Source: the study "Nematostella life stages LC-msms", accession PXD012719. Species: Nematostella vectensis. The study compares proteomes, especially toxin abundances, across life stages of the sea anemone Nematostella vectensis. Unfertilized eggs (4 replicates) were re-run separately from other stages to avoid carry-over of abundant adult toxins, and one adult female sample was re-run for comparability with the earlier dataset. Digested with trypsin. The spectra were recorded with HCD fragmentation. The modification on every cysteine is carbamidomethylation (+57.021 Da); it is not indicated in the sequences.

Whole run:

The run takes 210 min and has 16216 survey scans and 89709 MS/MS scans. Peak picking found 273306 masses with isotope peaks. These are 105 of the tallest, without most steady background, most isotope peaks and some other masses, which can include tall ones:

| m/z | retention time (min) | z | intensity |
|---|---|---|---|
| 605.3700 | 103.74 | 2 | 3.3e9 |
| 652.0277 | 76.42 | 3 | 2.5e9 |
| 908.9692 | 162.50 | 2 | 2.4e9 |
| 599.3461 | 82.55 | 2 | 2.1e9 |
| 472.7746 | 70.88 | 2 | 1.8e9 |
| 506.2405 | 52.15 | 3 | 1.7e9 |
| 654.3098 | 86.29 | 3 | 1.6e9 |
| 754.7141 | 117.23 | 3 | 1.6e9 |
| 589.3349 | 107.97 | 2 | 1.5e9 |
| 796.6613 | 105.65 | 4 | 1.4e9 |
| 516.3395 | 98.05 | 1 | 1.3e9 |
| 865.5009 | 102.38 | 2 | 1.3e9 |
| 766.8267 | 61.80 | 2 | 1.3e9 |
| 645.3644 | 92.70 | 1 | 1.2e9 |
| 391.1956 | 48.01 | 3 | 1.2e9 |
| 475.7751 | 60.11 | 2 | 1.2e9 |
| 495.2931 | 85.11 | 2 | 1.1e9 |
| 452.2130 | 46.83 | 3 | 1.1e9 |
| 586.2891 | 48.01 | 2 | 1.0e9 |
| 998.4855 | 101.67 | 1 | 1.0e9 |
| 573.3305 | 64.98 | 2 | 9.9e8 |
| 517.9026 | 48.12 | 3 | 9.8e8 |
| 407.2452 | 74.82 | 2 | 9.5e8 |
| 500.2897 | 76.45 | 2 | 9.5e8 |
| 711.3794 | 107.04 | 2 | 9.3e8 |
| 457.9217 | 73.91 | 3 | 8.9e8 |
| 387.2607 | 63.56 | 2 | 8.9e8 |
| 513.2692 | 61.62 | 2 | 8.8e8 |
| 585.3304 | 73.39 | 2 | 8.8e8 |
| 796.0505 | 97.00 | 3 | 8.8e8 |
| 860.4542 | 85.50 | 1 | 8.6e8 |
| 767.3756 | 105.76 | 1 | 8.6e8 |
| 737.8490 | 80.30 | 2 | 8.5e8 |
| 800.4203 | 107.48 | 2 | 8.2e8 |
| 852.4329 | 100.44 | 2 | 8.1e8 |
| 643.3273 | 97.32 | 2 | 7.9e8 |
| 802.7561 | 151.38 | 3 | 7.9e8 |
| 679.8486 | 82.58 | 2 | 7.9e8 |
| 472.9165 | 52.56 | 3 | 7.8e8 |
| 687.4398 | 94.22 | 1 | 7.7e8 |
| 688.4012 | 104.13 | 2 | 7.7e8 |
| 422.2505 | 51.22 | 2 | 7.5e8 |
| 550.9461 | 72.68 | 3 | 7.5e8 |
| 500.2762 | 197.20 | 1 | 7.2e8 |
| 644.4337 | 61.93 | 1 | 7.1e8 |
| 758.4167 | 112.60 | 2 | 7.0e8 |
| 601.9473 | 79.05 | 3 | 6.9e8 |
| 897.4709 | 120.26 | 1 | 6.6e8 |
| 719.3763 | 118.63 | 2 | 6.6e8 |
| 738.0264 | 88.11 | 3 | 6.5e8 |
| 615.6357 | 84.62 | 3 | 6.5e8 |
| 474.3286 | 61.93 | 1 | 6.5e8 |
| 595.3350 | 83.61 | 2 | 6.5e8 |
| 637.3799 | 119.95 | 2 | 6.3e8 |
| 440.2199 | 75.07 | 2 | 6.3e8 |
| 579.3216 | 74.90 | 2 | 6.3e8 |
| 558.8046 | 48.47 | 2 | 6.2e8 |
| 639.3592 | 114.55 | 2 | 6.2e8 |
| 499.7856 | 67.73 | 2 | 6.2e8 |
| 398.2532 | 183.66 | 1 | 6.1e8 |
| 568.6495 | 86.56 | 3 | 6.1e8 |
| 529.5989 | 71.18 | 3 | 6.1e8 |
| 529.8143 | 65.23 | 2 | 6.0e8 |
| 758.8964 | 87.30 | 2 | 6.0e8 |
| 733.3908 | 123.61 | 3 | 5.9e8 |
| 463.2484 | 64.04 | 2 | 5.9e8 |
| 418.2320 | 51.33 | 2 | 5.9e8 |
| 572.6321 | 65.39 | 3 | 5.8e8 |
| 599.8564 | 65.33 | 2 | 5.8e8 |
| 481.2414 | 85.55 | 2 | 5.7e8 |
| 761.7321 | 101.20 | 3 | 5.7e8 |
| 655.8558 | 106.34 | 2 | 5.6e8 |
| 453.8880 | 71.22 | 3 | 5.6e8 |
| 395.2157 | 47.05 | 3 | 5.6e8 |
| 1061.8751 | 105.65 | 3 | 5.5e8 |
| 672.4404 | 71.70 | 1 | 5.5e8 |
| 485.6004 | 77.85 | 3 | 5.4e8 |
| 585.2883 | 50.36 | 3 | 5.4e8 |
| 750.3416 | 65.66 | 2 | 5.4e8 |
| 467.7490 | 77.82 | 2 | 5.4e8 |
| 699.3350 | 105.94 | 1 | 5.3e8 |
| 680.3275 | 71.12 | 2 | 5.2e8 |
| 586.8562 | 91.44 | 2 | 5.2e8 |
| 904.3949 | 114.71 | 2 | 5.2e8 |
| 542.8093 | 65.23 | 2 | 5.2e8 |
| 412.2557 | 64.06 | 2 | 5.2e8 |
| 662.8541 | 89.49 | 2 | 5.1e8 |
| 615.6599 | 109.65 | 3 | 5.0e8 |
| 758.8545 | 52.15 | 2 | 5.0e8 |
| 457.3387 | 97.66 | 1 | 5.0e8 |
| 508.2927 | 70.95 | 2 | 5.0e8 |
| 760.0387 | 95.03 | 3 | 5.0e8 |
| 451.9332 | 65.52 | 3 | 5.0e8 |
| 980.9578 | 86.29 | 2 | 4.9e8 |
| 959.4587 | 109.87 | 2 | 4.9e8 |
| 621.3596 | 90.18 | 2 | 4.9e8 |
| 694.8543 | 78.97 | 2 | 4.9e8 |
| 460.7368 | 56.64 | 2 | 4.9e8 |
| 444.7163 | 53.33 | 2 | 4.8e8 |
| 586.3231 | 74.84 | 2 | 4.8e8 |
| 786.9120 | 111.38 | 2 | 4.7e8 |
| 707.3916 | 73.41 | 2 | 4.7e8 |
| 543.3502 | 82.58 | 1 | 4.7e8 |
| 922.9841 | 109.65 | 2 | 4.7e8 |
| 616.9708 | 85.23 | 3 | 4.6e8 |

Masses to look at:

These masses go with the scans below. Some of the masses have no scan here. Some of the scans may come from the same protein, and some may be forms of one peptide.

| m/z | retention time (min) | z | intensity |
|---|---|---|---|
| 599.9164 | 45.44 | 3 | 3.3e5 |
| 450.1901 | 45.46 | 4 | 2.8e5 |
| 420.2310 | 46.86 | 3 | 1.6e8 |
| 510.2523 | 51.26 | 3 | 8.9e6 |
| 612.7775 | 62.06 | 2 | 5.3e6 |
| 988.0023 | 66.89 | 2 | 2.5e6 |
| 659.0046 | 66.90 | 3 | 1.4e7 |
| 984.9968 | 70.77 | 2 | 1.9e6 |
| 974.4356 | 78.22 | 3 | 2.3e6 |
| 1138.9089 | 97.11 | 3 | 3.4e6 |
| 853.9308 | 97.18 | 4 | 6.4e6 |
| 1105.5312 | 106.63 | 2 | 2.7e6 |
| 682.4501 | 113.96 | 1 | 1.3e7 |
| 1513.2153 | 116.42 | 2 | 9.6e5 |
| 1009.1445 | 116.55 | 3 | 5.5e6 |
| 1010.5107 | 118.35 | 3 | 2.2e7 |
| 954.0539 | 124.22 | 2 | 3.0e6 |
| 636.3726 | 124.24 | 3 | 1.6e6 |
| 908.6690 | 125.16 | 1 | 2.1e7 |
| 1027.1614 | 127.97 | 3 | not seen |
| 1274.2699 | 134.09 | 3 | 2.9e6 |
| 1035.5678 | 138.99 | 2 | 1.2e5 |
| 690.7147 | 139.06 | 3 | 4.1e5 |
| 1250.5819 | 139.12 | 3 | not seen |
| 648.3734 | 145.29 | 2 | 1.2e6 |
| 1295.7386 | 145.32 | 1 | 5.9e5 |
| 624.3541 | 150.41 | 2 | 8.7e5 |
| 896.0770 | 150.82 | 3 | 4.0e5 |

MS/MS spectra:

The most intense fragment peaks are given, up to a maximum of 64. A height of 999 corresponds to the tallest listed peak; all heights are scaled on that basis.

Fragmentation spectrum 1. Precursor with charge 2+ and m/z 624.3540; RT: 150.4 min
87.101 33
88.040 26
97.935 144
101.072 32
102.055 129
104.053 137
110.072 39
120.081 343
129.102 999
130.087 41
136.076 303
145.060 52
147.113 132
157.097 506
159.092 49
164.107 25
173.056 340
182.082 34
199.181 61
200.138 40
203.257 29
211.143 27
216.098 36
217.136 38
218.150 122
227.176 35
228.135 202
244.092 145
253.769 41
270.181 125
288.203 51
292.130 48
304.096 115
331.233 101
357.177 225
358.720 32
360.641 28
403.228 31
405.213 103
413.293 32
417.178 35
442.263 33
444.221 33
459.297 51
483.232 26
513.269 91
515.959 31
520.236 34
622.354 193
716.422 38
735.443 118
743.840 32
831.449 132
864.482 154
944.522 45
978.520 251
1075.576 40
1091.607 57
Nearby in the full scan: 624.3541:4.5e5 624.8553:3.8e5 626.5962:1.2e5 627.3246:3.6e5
Labelled peaks: -
Best hit: none found

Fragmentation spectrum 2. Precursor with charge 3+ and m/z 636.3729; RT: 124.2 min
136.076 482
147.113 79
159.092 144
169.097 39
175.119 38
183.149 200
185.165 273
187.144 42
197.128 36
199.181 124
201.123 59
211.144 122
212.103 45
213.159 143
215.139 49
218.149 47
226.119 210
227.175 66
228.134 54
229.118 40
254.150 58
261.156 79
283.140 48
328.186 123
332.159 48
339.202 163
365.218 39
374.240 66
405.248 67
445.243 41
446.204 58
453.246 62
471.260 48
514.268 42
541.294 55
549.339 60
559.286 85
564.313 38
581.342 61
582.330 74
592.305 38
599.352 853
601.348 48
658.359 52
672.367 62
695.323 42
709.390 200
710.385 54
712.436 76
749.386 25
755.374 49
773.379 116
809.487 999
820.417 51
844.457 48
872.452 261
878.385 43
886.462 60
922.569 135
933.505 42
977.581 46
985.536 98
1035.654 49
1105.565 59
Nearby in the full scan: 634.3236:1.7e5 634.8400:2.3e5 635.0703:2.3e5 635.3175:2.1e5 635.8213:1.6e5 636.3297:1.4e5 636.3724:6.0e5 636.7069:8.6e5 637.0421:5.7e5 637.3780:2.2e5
Labelled peaks: 809.487 -> y7, 599.352 -> y5, 136.076 -> Imm-Y, 185.165 -> a2, 872.452 -> b9, 226.119 -> int PQ, 183.149 -> int LP-28, 709.390 -> b8, 339.202 -> int LPQ, 213.159 -> b2, 922.569 -> y8, 199.181 -> int LL-28, 328.186 -> b3, 211.144 -> int LP, 985.536 -> b10, 147.113 -> y1, 261.156 -> y2, 712.436 -> y6, 582.330 -> y5-17, 405.248 -> y7(2+), 374.240 -> y3, 227.175 -> int LL, 453.246 -> int PQLN, 549.339 -> int PLPQL, 541.294 -> b6, 228.134 -> int LN, 1035.654 -> y9, 332.159 -> int PAY, 283.140 -> int GGPA, 844.457 -> a9, 212.103 -> int GGP, 445.243 -> int PAYL, 169.097 -> int PA
Best hit: IVDVGGPAYLLPLPQLNK (confidence 99%)
From: DUF1907 domain-containing protein (NEMVEDRAFT_v1g110650, A7SA42)

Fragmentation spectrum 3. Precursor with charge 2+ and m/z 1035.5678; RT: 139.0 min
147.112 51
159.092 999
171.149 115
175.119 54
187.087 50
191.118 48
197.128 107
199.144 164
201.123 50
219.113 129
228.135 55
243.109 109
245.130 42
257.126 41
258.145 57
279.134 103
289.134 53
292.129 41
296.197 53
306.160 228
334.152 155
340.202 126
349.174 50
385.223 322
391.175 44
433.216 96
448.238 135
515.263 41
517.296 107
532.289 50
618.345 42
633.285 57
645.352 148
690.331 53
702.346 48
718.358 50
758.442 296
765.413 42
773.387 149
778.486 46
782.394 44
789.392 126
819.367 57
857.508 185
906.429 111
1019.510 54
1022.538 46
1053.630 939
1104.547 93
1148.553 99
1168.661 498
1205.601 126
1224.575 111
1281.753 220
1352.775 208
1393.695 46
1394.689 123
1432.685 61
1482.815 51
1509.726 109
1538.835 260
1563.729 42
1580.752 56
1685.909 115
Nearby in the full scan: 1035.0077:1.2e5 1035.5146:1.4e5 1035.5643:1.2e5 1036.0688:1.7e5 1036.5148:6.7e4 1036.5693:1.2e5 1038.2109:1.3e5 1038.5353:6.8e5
Labelled peaks: 159.092 -> Imm-W, 1053.630 -> y9, 1168.661 -> y10, 385.223 -> b3, 758.442 -> y6, 1538.835 -> y14, 306.160 -> int WF-28, 1281.753 -> y11, 1352.775 -> y12, 857.508 -> y7, 199.144 -> b2, 334.152 -> int WF, 645.352 -> y5, 789.392 -> b7, 171.149 -> a2, 1685.909 -> y15, 197.128 -> int PV, 517.296 -> y4, 258.145 -> y2-18, 296.197 -> int PVV, 147.112 -> y1, 718.358 -> b6, 532.289 -> b4, 391.175 -> int WFG, 257.126 -> int QQ
Best hit: VVWFGEALDPVVLQQIEK (confidence 99%)
From: NAD-dependent protein deacylase (NEMVEDRAFT_v1g86891, A7RMK8)

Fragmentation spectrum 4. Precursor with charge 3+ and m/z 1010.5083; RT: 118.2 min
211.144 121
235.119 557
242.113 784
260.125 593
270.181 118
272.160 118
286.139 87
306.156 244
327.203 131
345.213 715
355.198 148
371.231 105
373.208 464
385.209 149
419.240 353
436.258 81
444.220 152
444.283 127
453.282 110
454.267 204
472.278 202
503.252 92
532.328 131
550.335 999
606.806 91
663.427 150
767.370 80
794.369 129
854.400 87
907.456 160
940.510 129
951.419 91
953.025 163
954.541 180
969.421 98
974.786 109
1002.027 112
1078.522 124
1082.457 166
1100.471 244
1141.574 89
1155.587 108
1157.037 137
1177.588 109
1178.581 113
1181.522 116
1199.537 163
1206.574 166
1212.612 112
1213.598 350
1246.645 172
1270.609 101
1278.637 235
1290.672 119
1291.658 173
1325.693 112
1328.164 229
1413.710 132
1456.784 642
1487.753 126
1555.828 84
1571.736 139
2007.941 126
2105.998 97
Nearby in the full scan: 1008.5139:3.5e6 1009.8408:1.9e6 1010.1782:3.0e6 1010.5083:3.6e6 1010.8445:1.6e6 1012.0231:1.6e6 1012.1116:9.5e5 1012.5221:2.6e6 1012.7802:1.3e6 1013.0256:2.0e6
Labelled peaks: -
Best hit: none found

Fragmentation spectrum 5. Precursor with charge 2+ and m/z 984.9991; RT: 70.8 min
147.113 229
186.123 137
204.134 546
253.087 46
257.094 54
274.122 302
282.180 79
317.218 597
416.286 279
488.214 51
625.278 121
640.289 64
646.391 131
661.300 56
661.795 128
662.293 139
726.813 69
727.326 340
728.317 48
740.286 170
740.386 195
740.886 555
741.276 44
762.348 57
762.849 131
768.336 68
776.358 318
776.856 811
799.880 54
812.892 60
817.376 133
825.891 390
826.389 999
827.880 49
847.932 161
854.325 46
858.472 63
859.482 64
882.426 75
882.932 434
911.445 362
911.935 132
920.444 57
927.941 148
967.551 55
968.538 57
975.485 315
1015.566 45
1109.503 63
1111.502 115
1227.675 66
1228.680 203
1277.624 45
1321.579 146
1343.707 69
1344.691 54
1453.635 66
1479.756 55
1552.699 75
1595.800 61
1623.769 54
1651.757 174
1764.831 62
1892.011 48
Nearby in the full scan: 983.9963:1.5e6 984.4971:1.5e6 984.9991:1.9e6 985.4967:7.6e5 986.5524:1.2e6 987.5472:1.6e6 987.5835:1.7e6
Labelled peaks: -
Best hit: unknown

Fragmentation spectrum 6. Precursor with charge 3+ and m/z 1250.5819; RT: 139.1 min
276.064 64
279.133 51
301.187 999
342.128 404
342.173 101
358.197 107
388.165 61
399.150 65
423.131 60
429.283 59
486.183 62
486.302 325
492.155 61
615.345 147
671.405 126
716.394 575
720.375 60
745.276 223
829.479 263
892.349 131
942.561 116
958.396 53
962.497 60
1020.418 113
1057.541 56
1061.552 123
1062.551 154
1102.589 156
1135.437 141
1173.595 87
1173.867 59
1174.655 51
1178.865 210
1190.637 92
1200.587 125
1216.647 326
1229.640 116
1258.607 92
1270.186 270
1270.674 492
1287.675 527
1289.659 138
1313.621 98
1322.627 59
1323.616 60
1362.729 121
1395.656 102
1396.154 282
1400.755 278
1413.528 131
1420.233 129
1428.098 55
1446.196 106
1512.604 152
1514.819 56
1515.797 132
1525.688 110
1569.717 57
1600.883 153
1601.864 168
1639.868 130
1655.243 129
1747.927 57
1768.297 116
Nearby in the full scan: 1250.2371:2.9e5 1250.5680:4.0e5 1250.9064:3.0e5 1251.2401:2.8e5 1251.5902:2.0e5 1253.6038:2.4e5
Labelled peaks: 301.187 -> y3, 716.394 -> y7, 1287.675 -> y12, 342.128 -> int PED, 1216.647 -> y11, 486.302 -> y5, 1396.154 -> y24(2+), 1400.755 -> y13, 829.479 -> y8, 1102.589 -> y10, 1600.883 -> y15, 1512.604 -> b13, 615.345 -> y6, 1655.243 -> y29(2+), 1200.587 -> y21(2+), 1061.552 -> y19(2+), 1768.297 -> y31(2+), 942.561 -> y9, 1525.688 -> y26(2+), 1313.621 -> y23-18(2+), 399.150 -> int PEDG, 276.064 -> int CD, 486.183 -> int PEDGS, 388.165 -> int NCL, 423.131 -> int CDF, 1322.627 -> y23(2+), 429.283 -> y4, 1747.927 -> y16, 958.396 -> b9
Best hit: VNPEDGSCVFQ(deam)DYDVCDFSLLANCLITEGKPGK at M+1 (confidence 80%); or VNPEDGSCVFQDYDVCDFSLLANCLITEGKPGK at M+2 (confidence 10%)
A deamidated peptide is hard to tell from a heavier isotope of the unmodified one.
From: DUF1907 domain-containing protein (NEMVEDRAFT_v1g110650, A7SA42)

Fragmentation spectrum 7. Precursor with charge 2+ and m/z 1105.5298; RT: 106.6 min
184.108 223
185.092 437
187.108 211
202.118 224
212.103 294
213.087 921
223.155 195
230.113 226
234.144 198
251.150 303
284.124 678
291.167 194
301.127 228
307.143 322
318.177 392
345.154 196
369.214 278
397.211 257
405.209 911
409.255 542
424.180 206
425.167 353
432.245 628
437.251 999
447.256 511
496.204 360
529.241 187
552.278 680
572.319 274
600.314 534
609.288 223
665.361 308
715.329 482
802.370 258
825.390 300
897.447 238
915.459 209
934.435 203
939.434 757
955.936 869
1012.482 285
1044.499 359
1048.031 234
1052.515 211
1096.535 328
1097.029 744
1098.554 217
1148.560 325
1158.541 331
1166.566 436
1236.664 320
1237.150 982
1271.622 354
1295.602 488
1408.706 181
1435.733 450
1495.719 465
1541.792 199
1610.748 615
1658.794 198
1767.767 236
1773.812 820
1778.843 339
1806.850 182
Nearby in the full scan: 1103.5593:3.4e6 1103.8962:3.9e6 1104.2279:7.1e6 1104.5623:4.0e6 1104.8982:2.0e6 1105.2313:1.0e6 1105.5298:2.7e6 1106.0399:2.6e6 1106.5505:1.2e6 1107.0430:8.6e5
Labelled peaks: 437.251 -> b4, 405.209 -> y4, 955.936 -> y16(2+), 1773.812 -> y15, 939.434 -> y8, 1097.029 -> precursor-18(2+) M+1, 552.278 -> y5, 1610.748 -> y14, 409.255 -> a4, 600.314 -> b5, 1295.602 -> y11, 1495.719 -> y13, 1166.566 -> y10, 318.177 -> y3, 1044.499 -> b9, 1271.622 -> b11, 1158.541 -> b10, 1096.535 -> precursor-18(2+), 1148.560 -> y10-18, 665.361 -> y6, 251.150 -> int LH, 825.390 -> y7, 1012.482 -> y17(2+), 572.319 -> a5, 802.370 -> b7, 897.447 -> b8-18, 301.127 -> int HY, 1052.515 -> y9, 187.108 -> b2, 915.459 -> b8, 1658.794 -> b14, 223.155 -> int LH-28, 529.241 -> int LHYD
Best hit: SVLHYDSLENINCLFSGNK (confidence 99%)
From: JmjC domain-containing protein (NEMVEDRAFT_v1g245101, A7SGD8)

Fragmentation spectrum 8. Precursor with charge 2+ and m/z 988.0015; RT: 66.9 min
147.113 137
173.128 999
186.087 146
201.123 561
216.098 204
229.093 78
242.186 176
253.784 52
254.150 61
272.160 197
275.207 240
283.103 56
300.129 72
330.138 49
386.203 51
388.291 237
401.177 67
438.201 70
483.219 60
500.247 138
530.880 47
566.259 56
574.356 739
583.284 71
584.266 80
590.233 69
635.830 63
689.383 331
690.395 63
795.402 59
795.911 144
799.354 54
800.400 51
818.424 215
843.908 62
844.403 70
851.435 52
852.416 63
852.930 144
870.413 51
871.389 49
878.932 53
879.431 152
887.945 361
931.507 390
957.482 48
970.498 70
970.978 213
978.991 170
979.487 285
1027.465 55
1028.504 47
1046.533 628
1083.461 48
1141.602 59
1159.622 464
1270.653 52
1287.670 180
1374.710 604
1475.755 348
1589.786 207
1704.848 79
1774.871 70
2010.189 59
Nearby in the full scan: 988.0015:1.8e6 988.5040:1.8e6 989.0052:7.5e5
Labelled peaks: 173.128 -> a2, 574.356 -> y5, 1046.533 -> y9, 1374.710 -> y12, 201.123 -> b2, 1159.622 -> y10, 931.507 -> y8, 887.945 -> y16(2+), 1475.755 -> y13, 689.383 -> y6, 979.487 -> precursor-17(2+), 275.207 -> y2, 388.291 -> y3, 818.424 -> y7, 1589.786 -> y14, 216.098 -> int NT, 272.160 -> b3, 1287.670 -> y11, 242.186 -> int LK, 978.991 -> precursor-18(2+), 879.431 -> y16-17(2+), 186.087 -> int AN, 500.247 -> b5, 147.113 -> y1, 584.266 -> b6-17, 229.093 -> int NN, 300.129 -> int ANN, 583.284 -> b6-18, 844.403 -> y15-17(2+) M+1, 1774.871 -> y16, 401.177 -> int ANNT, 635.830 -> y11-17(2+), 852.416 -> y15(2+), 843.908 -> y15-17(2+), 254.150 -> b3-18, 483.219 -> b5-17, 1141.602 -> y10-18, 795.402 -> y14(2+), 1027.465 -> b10-17, 799.354 -> b8-17, 878.932 -> y16-18(2+), 1270.653 -> y11-17, 386.203 -> b4, 330.138 -> int NNT
Best hit: SIANNTSQLDLEDGELKK (confidence 99%)
From: Ubiquitin carboxyl-terminal hydrolase (NEMVEDRAFT_v1g107252, A7S784)

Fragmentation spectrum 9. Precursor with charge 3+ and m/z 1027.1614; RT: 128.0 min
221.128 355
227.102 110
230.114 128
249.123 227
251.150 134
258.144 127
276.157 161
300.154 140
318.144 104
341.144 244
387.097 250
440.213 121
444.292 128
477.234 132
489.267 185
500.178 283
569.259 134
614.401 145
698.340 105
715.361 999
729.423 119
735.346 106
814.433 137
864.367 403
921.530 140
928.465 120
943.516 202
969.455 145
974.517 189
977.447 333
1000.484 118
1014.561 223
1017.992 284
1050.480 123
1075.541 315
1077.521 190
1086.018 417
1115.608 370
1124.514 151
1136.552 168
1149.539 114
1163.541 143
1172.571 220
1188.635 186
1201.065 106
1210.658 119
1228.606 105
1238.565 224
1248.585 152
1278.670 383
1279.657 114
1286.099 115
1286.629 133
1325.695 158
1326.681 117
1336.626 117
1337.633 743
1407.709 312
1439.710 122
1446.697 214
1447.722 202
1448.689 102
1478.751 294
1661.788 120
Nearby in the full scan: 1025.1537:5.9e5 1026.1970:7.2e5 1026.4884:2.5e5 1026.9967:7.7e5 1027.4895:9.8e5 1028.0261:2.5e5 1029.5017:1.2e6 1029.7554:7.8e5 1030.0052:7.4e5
Labelled peaks: 1086.018 -> y18(2+), 221.128 -> a2, 249.123 -> b2, 1172.571 -> b22(2+), 1446.697 -> y11, 1077.521 -> y18-17(2+), 1136.552 -> y19(2+), 1163.541 -> b22-18(2+), 300.154 -> int DLA, 1050.480 -> y7, 1661.788 -> y13, 1000.484 -> y16-17(2+), 1336.626 -> y23(2+), 1286.099 -> y22(2+), 1149.539 -> y8, 735.346 -> y5, 1228.606 -> y21(2+), 318.144 -> b3-18
Best hit: TFSATDLATPGAFHTNPSLVWEFYSYR at M+1 (confidence 90%)
From: NAD-dependent protein deacylase (NEMVEDRAFT_v1g86891, A7RMK8)

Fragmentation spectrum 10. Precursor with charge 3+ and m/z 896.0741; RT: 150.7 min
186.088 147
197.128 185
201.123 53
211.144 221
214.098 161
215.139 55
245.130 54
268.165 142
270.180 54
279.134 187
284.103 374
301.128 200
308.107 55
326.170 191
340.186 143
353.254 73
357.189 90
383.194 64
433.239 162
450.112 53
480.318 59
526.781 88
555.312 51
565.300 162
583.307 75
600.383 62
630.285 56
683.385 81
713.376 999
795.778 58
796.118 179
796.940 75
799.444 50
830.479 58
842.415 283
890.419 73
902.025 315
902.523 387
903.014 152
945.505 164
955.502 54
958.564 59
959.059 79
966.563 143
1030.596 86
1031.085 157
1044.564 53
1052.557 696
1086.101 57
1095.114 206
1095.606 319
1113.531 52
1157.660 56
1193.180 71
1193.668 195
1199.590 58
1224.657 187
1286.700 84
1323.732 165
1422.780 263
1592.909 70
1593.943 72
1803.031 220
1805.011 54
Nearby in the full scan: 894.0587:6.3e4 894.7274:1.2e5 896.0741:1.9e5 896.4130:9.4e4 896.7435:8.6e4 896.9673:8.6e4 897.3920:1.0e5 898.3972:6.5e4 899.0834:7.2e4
Labelled peaks: 713.376 -> y6, 1052.557 -> y9, 842.415 -> y7, 340.186 -> int PIE, 357.189 -> y6(2+), 526.781 -> y9(2+), 890.419 -> b8, 630.285 -> b6-18, 955.502 -> y8, 450.112 -> int CEC
Best hit: DGQFSLLEFCECFPIEPPCLAR at M+1 (confidence 60%)
From: Uncharacterized protein (NEMVEDRAFT_v1g196524, A7RFR0), if the peptide is right

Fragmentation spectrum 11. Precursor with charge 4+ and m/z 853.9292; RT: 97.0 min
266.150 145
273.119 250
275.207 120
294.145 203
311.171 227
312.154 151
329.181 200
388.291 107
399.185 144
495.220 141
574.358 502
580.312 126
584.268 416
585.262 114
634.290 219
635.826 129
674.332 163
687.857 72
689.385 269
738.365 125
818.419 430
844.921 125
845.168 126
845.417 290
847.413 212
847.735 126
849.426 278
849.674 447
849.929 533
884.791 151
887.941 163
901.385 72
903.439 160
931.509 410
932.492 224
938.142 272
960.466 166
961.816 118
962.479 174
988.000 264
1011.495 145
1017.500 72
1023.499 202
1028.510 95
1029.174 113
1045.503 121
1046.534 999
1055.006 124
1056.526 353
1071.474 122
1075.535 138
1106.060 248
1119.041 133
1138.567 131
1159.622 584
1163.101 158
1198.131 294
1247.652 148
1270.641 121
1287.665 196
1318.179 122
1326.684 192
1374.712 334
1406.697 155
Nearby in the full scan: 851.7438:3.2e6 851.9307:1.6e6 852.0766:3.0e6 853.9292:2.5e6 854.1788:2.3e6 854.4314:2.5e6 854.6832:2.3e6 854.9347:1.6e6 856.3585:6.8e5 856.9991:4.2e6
Relative to scan 8, this peptide measures about 1437.70 Da heavier. Recurring here: scan 8's y6, y7, y8, y9, y10, y11, y12 and y16(2+).
Labelled peaks: 1046.534 -> y9, 1159.622 -> y10, 849.929 -> precursor-17(4+) M+1, 574.358 -> y5, 849.674 -> precursor-17(4+), 818.419 -> y7, 584.268 -> b6-17, 931.509 -> y8, 1056.526 -> y19(2+), 1374.712 -> y12, 1198.131 -> y22(2+), 849.426 -> precursor-18(4+), 938.142 -> y26(3+), 689.385 -> y6, 988.000 -> y18(2+), 273.119 -> int SNA, 1106.060 -> y20(2+), 311.171 -> y8(3+), 329.181 -> b3, 1287.665 -> y11, 1326.684 -> y25(2+), 960.466 -> b19-18(2+), 887.941 -> y16(2+), 903.439 -> b18-18(2+), 1406.697 -> y26(2+), 312.154 -> b3-17, 884.791 -> y25(3+), 1247.652 -> y23(2+), 1011.495 -> b20-17(2+), 399.185 -> b4-17, 1119.041 -> b22-17(2+), 635.826 -> y11-17(2+), 580.312 -> y10(2+), 1055.006 -> b21-17(2+), 1071.474 -> b11-18, 1318.179 -> y25-17(2+), 1270.641 -> y11-17, 275.207 -> y2, 961.816 -> y27(3+), 388.291 -> y3, 1028.510 -> y9-18, 687.857 -> y12(2+), 901.385 -> b9-18
Best hit: QTVSNACGTVAIVHSIANNTSQLDLEDGELKK (confidence 99%)
From: Ubiquitin carboxyl-terminal hydrolase (NEMVEDRAFT_v1g107252, A7S784)

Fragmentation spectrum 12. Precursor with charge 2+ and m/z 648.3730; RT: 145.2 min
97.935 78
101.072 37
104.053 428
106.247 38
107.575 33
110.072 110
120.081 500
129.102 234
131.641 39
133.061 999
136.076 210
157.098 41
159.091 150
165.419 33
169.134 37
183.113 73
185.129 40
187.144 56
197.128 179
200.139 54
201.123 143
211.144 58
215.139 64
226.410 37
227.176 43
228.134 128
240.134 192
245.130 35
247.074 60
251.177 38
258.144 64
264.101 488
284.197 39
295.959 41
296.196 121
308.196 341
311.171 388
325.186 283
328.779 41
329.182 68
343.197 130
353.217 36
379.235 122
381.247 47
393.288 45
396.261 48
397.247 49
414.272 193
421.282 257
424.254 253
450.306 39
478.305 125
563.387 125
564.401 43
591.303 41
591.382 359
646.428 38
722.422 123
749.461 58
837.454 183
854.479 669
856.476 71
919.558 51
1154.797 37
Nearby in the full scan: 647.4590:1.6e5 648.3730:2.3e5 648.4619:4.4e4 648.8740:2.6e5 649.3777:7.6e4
Labelled peaks: 133.061 -> y1, 854.479 -> y8, 264.101 -> y2, 104.053 -> Imm-M, 311.171 -> b4-18, 591.382 -> int PPILGI, 308.196 -> int LPP, 421.282 -> int LPPI, 424.254 -> b5-18, 129.102 -> int GV-28, 240.134 -> int GVT-18, 837.454 -> y8-17, 197.128 -> int TL-18, 201.123 -> int VT, 228.134 -> b3, 478.305 -> int PPILG, 183.113 -> int VT-18, 329.182 -> b4, 215.139 -> int TL, 258.144 -> int GVT, 247.074 -> y2-17, 211.144 -> int LP, 749.461 -> b8, 187.144 -> int TL-28, 200.139 -> a3, 919.558 -> b10, 381.247 -> int PILG, 227.176 -> int IL, 157.098 -> int GV, 284.197 -> int ILG, 101.072 -> a2, 245.130 -> int IM
Best hit: AGVTLPPILGIMN (confidence 95%)
From: NAD-dependent protein deacylase (NEMVEDRAFT_v1g86891, A7RMK8)

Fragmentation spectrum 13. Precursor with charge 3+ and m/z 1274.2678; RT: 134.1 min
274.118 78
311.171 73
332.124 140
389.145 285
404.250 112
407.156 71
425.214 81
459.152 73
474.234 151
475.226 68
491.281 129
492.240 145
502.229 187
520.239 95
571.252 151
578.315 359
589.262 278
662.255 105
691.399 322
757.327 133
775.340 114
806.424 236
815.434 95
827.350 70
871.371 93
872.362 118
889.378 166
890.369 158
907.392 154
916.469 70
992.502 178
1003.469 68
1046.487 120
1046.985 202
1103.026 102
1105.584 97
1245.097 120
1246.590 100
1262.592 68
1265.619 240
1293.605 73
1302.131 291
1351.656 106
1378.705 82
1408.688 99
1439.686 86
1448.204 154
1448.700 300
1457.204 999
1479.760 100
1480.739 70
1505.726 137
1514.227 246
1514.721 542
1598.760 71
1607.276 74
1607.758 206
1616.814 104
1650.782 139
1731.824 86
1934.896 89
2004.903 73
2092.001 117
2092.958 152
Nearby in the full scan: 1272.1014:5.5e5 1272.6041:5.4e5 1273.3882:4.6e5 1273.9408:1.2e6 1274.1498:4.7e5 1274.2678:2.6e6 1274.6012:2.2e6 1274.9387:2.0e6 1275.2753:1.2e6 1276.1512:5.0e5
Labelled peaks: -
Best hit: no peptide assigned

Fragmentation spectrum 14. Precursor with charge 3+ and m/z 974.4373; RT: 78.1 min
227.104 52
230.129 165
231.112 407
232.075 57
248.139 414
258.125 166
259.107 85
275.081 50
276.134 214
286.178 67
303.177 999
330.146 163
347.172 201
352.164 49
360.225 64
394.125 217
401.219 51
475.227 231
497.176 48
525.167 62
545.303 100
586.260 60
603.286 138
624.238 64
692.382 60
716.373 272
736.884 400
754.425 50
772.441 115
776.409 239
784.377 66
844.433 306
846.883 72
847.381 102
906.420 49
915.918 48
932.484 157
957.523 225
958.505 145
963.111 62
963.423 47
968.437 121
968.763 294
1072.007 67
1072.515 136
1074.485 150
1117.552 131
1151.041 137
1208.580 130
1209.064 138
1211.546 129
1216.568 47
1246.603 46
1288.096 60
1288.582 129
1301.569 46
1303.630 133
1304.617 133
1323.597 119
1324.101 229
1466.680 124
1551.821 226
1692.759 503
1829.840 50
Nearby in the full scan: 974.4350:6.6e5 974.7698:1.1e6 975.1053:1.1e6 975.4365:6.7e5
Labelled peaks: 303.177 -> y2, 1692.759 -> y14, 248.139 -> a2, 844.433 -> y7, 968.763 -> precursor-17(3+), 716.373 -> y6, 475.227 -> y4, 1324.101 -> y23(2+) M+1, 957.523 -> y8, 276.134 -> b2, 347.172 -> b3, 258.125 -> b2-18, 330.146 -> b3-17, 1074.485 -> b10-18, 603.286 -> y5, 1151.041 -> y20(2+), 1072.515 -> y18(2+) M+1, 1303.630 -> y11, 1117.552 -> y9, 1211.546 -> b11-18, 1466.680 -> y12, 968.437 -> precursor-18(3+), 1323.597 -> y23(2+), 847.381 -> y14(2+) M+1, 259.107 -> b2-17, 846.883 -> y14(2+), 1072.007 -> y18(2+), 1288.096 -> y22(2+), 586.260 -> y5-17, 232.075 -> int AC, 227.104 -> int PE, 1829.840 -> y15, 275.081 -> int CN, 352.164 -> int VDH, 906.420 -> y15-18(2+), 1301.569 -> b23-17(2+), 1246.603 -> y10
Best hit: QFACNGTVVDHPEYGECIQLQGDQR (confidence 99%)
From: Eukaryotic translation initiation factor eIF1 (NEMVEDRAFT_v1g241461, A7RY03)

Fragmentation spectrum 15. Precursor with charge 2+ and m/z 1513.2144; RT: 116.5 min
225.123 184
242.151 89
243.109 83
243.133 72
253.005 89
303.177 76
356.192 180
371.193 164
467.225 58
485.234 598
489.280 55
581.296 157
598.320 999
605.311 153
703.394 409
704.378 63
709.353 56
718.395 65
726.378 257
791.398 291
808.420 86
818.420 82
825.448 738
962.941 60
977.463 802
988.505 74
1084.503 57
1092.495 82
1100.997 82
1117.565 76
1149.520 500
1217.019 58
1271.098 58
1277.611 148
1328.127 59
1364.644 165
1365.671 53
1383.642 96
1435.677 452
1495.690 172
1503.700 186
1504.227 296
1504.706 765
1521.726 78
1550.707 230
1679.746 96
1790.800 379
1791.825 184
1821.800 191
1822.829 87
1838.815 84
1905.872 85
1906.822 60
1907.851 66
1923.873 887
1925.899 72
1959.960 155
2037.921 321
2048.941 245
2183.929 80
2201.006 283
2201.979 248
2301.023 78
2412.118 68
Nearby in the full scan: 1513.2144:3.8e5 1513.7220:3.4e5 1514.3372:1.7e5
Labelled peaks: 598.320 -> b5, 1923.873 -> y18, 977.463 -> y9, 1504.706 -> precursor-17(2+), 825.448 -> b7, 485.234 -> b4, 1149.520 -> y11, 1435.677 -> y14, 2037.921 -> y19, 1504.227 -> precursor-18(2+), 791.398 -> y7, 2201.006 -> y20, 726.378 -> b6, 2048.941 -> b18, 1550.707 -> y15, 225.123 -> b2-18, 356.192 -> int IQN, 1364.644 -> y13, 371.193 -> b3, 581.296 -> b5-17, 1277.611 -> y12, 1383.642 -> y25-17(2+), 1679.746 -> y16, 242.151 -> int IQ, 808.420 -> b7-17, 1905.872 -> y18-18, 243.109 -> int QN, 1100.997 -> y20(2+), 1092.495 -> y10, 2183.929 -> y20-17, 303.177 -> y2, 988.505 -> b8, 243.133 -> b2, 704.378 -> y6, 1906.822 -> y18-17, 1328.127 -> y24(2+), 467.225 -> b4-18, 1271.098 -> y23(2+), 709.353 -> b6-17, 489.280 -> y4
Best hit: (ac)-SIQNLQVYNPFEDASKGDGESNTSVQR (confidence 99%)
From: Eukaryotic translation initiation factor eIF1 (NEMVEDRAFT_v1g241461, A7RY03)

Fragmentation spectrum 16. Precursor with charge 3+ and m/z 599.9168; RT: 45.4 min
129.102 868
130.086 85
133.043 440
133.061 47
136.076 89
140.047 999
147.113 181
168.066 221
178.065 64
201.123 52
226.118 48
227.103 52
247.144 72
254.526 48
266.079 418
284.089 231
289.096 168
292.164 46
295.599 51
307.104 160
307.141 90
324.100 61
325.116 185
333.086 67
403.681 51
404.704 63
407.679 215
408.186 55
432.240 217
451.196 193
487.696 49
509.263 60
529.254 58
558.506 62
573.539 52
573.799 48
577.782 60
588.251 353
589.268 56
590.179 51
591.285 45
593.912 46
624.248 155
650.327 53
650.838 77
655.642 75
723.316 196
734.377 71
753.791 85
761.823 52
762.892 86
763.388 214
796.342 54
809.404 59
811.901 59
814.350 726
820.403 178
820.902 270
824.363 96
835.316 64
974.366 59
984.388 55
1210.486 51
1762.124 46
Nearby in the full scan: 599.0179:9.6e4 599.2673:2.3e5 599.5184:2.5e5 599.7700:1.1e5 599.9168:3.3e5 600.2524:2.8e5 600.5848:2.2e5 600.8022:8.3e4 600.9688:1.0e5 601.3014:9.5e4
Labelled peaks: 129.102 -> y1-18, 814.350 -> y7, 133.043 -> Imm-C(cam), 588.251 -> y5, 407.679 -> y7(2+), 723.316 -> b6, 451.196 -> y4, 147.113 -> y1, 624.248 -> b5, 824.363 -> b7, 307.141 -> y2, 136.076 -> Imm-Y, 753.791 -> y13(2+), 130.086 -> y1-17, 333.086 -> int CGD, 835.316 -> y14(2+), 974.366 -> y8, 984.388 -> b8, 796.342 -> y7-18, 403.681 -> b7-18(2+), 1210.486 -> b10, 487.696 -> y8(2+), 292.164 -> b2, 593.912 -> precursor-18(3+)
Best hit: KYCGDVTCPEHSGCK (confidence 99%)
From: Uncharacterized protein (NEMVEDRAFT_v1g196524, A7RFR0)

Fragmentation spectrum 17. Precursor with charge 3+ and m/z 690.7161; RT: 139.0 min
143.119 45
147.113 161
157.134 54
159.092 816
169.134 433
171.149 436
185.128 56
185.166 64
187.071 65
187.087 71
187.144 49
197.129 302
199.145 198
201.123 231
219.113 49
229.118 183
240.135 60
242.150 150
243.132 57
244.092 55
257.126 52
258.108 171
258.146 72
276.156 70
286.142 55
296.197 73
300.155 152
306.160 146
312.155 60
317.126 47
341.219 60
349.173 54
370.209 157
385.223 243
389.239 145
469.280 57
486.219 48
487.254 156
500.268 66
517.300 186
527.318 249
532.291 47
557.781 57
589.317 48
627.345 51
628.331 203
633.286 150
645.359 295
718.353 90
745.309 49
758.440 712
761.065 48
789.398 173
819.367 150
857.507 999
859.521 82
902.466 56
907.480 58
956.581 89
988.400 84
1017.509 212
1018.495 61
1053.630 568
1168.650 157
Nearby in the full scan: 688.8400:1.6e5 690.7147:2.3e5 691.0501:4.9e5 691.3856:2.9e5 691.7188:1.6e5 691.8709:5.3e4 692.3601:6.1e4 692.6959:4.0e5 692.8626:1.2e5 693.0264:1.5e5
The same neutral mass as scan 3, in a different charge state and at about the same time. Shared peaks include that scan's b7, y1, y4, y5, y6, y7, y9 and y10.
Labelled peaks: 857.507 -> y7, 159.092 -> Imm-W, 758.440 -> y6, 1053.630 -> y9, 171.149 -> a2, 169.134 -> int PV-28, 197.129 -> int PV, 645.359 -> y5, 527.318 -> y9(2+), 385.223 -> b3, 201.123 -> int LD-28, 1017.509 -> b9, 628.331 -> y5-17, 199.145 -> b2, 517.300 -> y4, 229.118 -> int LD, 789.398 -> b7, 258.108 -> int GEA, 147.113 -> y1, 370.209 -> int LQQ, 1168.650 -> y10, 300.155 -> int ALD, 242.150 -> int LQ, 389.239 -> y3, 718.353 -> b6, 956.581 -> y8, 296.197 -> int PVV, 258.146 -> y2-18, 276.156 -> y2, 500.268 -> y4-17, 187.071 -> int GE, 341.219 -> int VLQ, 312.155 -> int DPV, 469.280 -> int VLQQ, 243.132 -> int IE, 902.466 -> b8, 185.128 -> int AL, 157.134 -> int AL-28, 257.126 -> int QQ, 627.345 -> y5-18, 589.317 -> b5, 532.291 -> b4
Best hit: VVWFGEALDPVVLQQIEK (confidence 99%)
From: NAD-dependent protein deacylase (NEMVEDRAFT_v1g86891, A7RMK8)

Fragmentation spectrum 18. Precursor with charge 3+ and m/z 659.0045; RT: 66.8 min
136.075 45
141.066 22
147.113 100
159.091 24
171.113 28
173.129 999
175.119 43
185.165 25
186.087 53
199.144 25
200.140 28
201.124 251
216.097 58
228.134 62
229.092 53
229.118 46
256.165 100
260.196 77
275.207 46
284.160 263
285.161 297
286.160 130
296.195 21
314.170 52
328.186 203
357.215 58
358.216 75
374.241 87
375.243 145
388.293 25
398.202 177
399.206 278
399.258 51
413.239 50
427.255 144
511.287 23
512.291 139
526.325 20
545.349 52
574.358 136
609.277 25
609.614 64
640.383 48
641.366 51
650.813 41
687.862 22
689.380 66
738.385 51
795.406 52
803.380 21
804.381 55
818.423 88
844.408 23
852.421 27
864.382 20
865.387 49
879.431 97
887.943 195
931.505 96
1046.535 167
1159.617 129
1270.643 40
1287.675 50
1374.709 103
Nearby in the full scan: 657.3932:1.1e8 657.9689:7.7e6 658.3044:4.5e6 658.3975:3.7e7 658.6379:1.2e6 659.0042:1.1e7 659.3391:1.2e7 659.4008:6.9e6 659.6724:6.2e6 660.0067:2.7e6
The same neutral mass as scan 8, in a different charge state and at about the same time. The peaks in common include that scan's y8, y9, y10, y11, y12, y14(2+), y15(2+) and y16(2+).
Labelled peaks: 173.129 -> a2, 201.124 -> b2, 887.943 -> y16(2+), 1046.535 -> y9, 574.358 -> y5, 1159.617 -> y10, 1374.709 -> y12, 147.113 -> y1, 879.431 -> y16-17(2+), 931.505 -> y8, 818.423 -> y7, 689.380 -> y6, 216.097 -> int NT, 229.092 -> int NN, 186.087 -> int AN, 795.406 -> y14(2+), 738.385 -> y13(2+), 1287.675 -> y11, 229.118 -> int LD, 275.207 -> y2, 1270.643 -> y11-17, 852.421 -> y15(2+), 388.293 -> y3, 687.862 -> y12(2+)
Best hit: SIANNTSQLDLEDGELKK (confidence 99%)
From: Ubiquitin carboxyl-terminal hydrolase (NEMVEDRAFT_v1g107252, A7S784)

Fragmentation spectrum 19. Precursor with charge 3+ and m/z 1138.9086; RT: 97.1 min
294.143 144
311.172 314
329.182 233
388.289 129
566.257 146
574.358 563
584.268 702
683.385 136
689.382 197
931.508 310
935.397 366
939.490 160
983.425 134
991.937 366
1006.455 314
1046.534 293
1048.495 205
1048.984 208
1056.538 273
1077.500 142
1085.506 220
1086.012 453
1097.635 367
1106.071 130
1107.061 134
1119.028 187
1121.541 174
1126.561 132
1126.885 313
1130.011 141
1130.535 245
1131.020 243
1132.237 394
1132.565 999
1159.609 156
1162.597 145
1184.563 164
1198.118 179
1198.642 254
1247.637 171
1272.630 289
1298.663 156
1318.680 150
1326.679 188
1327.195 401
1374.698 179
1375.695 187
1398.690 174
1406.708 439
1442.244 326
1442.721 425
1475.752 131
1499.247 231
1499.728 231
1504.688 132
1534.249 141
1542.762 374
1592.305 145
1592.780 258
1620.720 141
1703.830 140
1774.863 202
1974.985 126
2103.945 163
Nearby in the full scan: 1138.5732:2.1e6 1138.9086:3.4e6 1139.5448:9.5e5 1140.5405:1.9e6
Labelled peaks: 1132.565 -> precursor-17(3+), 584.268 -> b6-17, 574.358 -> y5, 1406.708 -> y26(2+), 1132.237 -> precursor-18(3+), 1542.762 -> y29(2+), 1442.244 -> y27(2+), 311.172 -> b3-18, 931.508 -> y8, 1046.534 -> y9, 1056.538 -> y19(2+), 329.182 -> b3, 1499.247 -> y28(2+), 1774.863 -> y16, 689.382 -> y6, 1326.679 -> y25(2+), 1375.695 -> y12 M+1, 1119.028 -> b22-17(2+), 1198.118 -> y22(2+), 1374.698 -> y12, 1247.637 -> y23(2+), 1184.563 -> b12-18, 1159.609 -> y10, 1592.305 -> y30(2+), 1162.597 -> y21(2+), 1534.249 -> y29-17(2+), 1703.830 -> y15, 1504.688 -> b29-17(2+), 1475.752 -> y13, 1106.071 -> y20(2+), 388.289 -> y3, 1974.985 -> y18
Best hit: QTVSNACGTVAIVHSIANNTSQLDLEDGELKK at M+2 (confidence 99%)
From: Ubiquitin carboxyl-terminal hydrolase (NEMVEDRAFT_v1g107252, A7S784)

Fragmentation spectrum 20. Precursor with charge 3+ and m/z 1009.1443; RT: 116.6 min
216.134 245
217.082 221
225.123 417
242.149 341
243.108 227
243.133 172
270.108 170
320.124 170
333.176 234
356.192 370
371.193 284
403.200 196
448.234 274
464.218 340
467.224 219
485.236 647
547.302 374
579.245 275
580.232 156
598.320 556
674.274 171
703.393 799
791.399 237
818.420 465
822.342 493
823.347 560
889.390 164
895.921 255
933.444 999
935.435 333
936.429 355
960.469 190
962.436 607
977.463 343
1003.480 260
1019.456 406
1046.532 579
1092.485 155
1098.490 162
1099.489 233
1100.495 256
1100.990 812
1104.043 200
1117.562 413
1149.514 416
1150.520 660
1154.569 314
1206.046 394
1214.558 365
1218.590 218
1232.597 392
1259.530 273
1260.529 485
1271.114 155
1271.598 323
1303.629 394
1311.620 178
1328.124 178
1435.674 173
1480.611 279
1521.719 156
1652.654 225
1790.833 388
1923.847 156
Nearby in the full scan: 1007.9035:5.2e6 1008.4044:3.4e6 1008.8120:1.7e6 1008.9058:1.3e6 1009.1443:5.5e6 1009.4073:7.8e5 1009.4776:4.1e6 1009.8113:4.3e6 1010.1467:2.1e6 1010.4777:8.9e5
Same neutral mass as scan 15, in a different charge state and at about the same time. Recurring here: scan 15's y7, y9, y10, y11, y14, y18, y20(2+) and y24(2+).
Labelled peaks: 1100.990 -> y20(2+), 1150.520 -> y21(2+), 485.236 -> b4, 962.436 -> y18(2+), 598.320 -> b5, 225.123 -> b2-18, 1149.514 -> y11, 1019.456 -> y19(2+), 1206.046 -> y22-17(2+), 356.192 -> int IQN, 1214.558 -> y22(2+), 977.463 -> y9, 371.193 -> b3, 791.399 -> y7, 467.224 -> b4-18, 1328.124 -> y24(2+), 1435.674 -> y14, 243.133 -> b2, 1923.847 -> y18, 1092.485 -> y10
Best hit: (ac)-SIQNLQVYNPFEDASKGDGESNTSVQR (confidence 99%)
From: Eukaryotic translation initiation factor eIF1 (NEMVEDRAFT_v1g241461, A7RY03)

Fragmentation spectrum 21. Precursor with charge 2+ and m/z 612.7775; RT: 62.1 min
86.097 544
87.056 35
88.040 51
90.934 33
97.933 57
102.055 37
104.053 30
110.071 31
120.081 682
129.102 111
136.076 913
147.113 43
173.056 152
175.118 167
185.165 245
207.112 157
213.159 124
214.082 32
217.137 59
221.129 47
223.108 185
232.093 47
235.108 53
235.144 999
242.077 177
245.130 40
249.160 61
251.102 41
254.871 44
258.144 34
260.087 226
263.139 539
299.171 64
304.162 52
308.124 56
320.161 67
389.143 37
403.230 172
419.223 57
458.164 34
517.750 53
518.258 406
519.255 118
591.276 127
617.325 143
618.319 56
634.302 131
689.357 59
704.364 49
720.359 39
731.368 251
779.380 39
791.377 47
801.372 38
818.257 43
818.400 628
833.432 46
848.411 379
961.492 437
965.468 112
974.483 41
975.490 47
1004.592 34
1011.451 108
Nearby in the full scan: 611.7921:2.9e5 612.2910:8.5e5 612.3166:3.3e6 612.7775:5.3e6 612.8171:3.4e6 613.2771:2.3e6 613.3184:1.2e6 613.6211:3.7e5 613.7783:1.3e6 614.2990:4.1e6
Labelled peaks: 120.081 -> Imm-F, 818.400 -> y7, 518.258 -> y4, 731.368 -> y6, 260.087 -> b3, 242.077 -> b3-18, 403.230 -> y3, 175.118 -> y1, 173.056 -> b2, 617.325 -> y5, 965.468 -> y8, 517.750 -> y9-18(2+), 304.162 -> y2, 88.040 -> a1, 232.093 -> a3, 801.372 -> y7-17, 102.055 -> Imm-E, 389.143 -> b4-18, 87.056 -> Imm-N
Best hit: DGSFSNVDVER (confidence 99%)
From: JmjC domain-containing protein (NEMVEDRAFT_v1g245101, A7SGD8)

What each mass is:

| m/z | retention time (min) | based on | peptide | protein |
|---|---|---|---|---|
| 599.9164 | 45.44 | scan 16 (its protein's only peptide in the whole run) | KYCGDVTCPEHSGCK | Uncharacterized protein (A7RFR0) (rests on one peptide) |
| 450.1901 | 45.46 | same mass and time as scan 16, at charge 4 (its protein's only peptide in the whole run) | KYCGDVTCPEHSGCK | Uncharacterized protein (A7RFR0) (rests on one peptide) |
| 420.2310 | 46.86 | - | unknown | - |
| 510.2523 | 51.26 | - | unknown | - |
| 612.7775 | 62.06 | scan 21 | DGSFSNVDVER | JmjC domain-containing protein (A7SGD8) |
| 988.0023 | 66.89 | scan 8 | SIANNTSQLDLEDGELKK | Ubiquitin carboxyl-terminal hydrolase (A7S784) |
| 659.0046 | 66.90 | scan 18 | SIANNTSQLDLEDGELKK | Ubiquitin carboxyl-terminal hydrolase (A7S784) |
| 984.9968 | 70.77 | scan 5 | unknown | - |
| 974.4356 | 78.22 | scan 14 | QFACNGTVVDHPEYGECIQLQGDQR | Eukaryotic translation initiation factor eIF1 (A7RY03) |
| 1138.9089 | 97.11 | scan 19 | QTVSNACGTVAIVHSIANNTSQLDLEDGELKK at M+2 | Ubiquitin carboxyl-terminal hydrolase (A7S784) |
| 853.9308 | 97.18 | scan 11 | QTVSNACGTVAIVHSIANNTSQLDLEDGELKK | Ubiquitin carboxyl-terminal hydrolase (A7S784) |
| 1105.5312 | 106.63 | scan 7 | SVLHYDSLENINCLFSGNK | JmjC domain-containing protein (A7SGD8) |
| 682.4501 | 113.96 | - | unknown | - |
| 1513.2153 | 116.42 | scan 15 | (ac)-SIQNLQVYNPFEDASKGDGESNTSVQR | Eukaryotic translation initiation factor eIF1 (A7RY03) |
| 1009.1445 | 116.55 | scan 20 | (ac)-SIQNLQVYNPFEDASKGDGESNTSVQR | Eukaryotic translation initiation factor eIF1 (A7RY03) |
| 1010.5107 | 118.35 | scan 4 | unknown | - |
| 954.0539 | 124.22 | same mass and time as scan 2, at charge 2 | IVDVGGPAYLLPLPQLNK | DUF1907 domain-containing protein (A7SA42) |
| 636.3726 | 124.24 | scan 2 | IVDVGGPAYLLPLPQLNK | DUF1907 domain-containing protein (A7SA42) |
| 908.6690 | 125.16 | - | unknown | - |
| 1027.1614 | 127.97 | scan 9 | TFSATDLATPGAFHTNPSLVWEFYSYR at M+1 | NAD-dependent protein deacylase (A7RMK8) |
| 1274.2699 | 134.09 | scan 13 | unknown | - |
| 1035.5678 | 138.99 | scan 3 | VVWFGEALDPVVLQQIEK | NAD-dependent protein deacylase (A7RMK8) |
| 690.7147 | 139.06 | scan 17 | VVWFGEALDPVVLQQIEK | NAD-dependent protein deacylase (A7RMK8) |
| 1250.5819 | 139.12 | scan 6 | VNPEDGSCVFQ(deam)DYDVCDFSLLANCLITEGKPGK at M+1 (uncertain) | DUF1907 domain-containing protein (A7SA42) |
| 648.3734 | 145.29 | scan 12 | AGVTLPPILGIMN | NAD-dependent protein deacylase (A7RMK8) |
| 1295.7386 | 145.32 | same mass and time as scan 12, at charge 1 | AGVTLPPILGIMN | NAD-dependent protein deacylase (A7RMK8) |
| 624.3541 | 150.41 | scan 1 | unknown | - |
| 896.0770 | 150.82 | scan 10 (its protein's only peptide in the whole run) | DGQFSLLEFCECFPIEPPCLAR at M+1 (uncertain) | Uncharacterized protein (A7RFR0), if the peptide is right (rests on one peptide) |

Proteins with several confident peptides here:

- Scans 2 and 6: 2 peptides of DUF1907 domain-containing protein (NEMVEDRAFT_v1g110650, A7SA42). These scans cover residues 40-57 and 114-146 of its 285 residues.
- Scans 3, 9, 12 and 17: 3 peptides of NAD-dependent protein deacylase (NEMVEDRAFT_v1g86891, A7RMK8). These scans cover residues 54-80, 188-205 and 261-273 of its 273 residues.
- Scans 7 and 21: 2 peptides of JmjC domain-containing protein (NEMVEDRAFT_v1g245101, A7SGD8). These scans cover residues 166-184 and 203-213 of its 403 residues.
- Scans 8, 11, 18 and 19: 2 peptides of Ubiquitin carboxyl-terminal hydrolase (NEMVEDRAFT_v1g107252, A7S784). These scans cover residues 86-117 of its 228 residues.
- Scans 14, 15 and 20: 2 peptides of Eukaryotic translation initiation factor eIF1 (NEMVEDRAFT_v1g241461, A7RY03). These scans cover residues 2-28 and 66-90 of its 113 residues.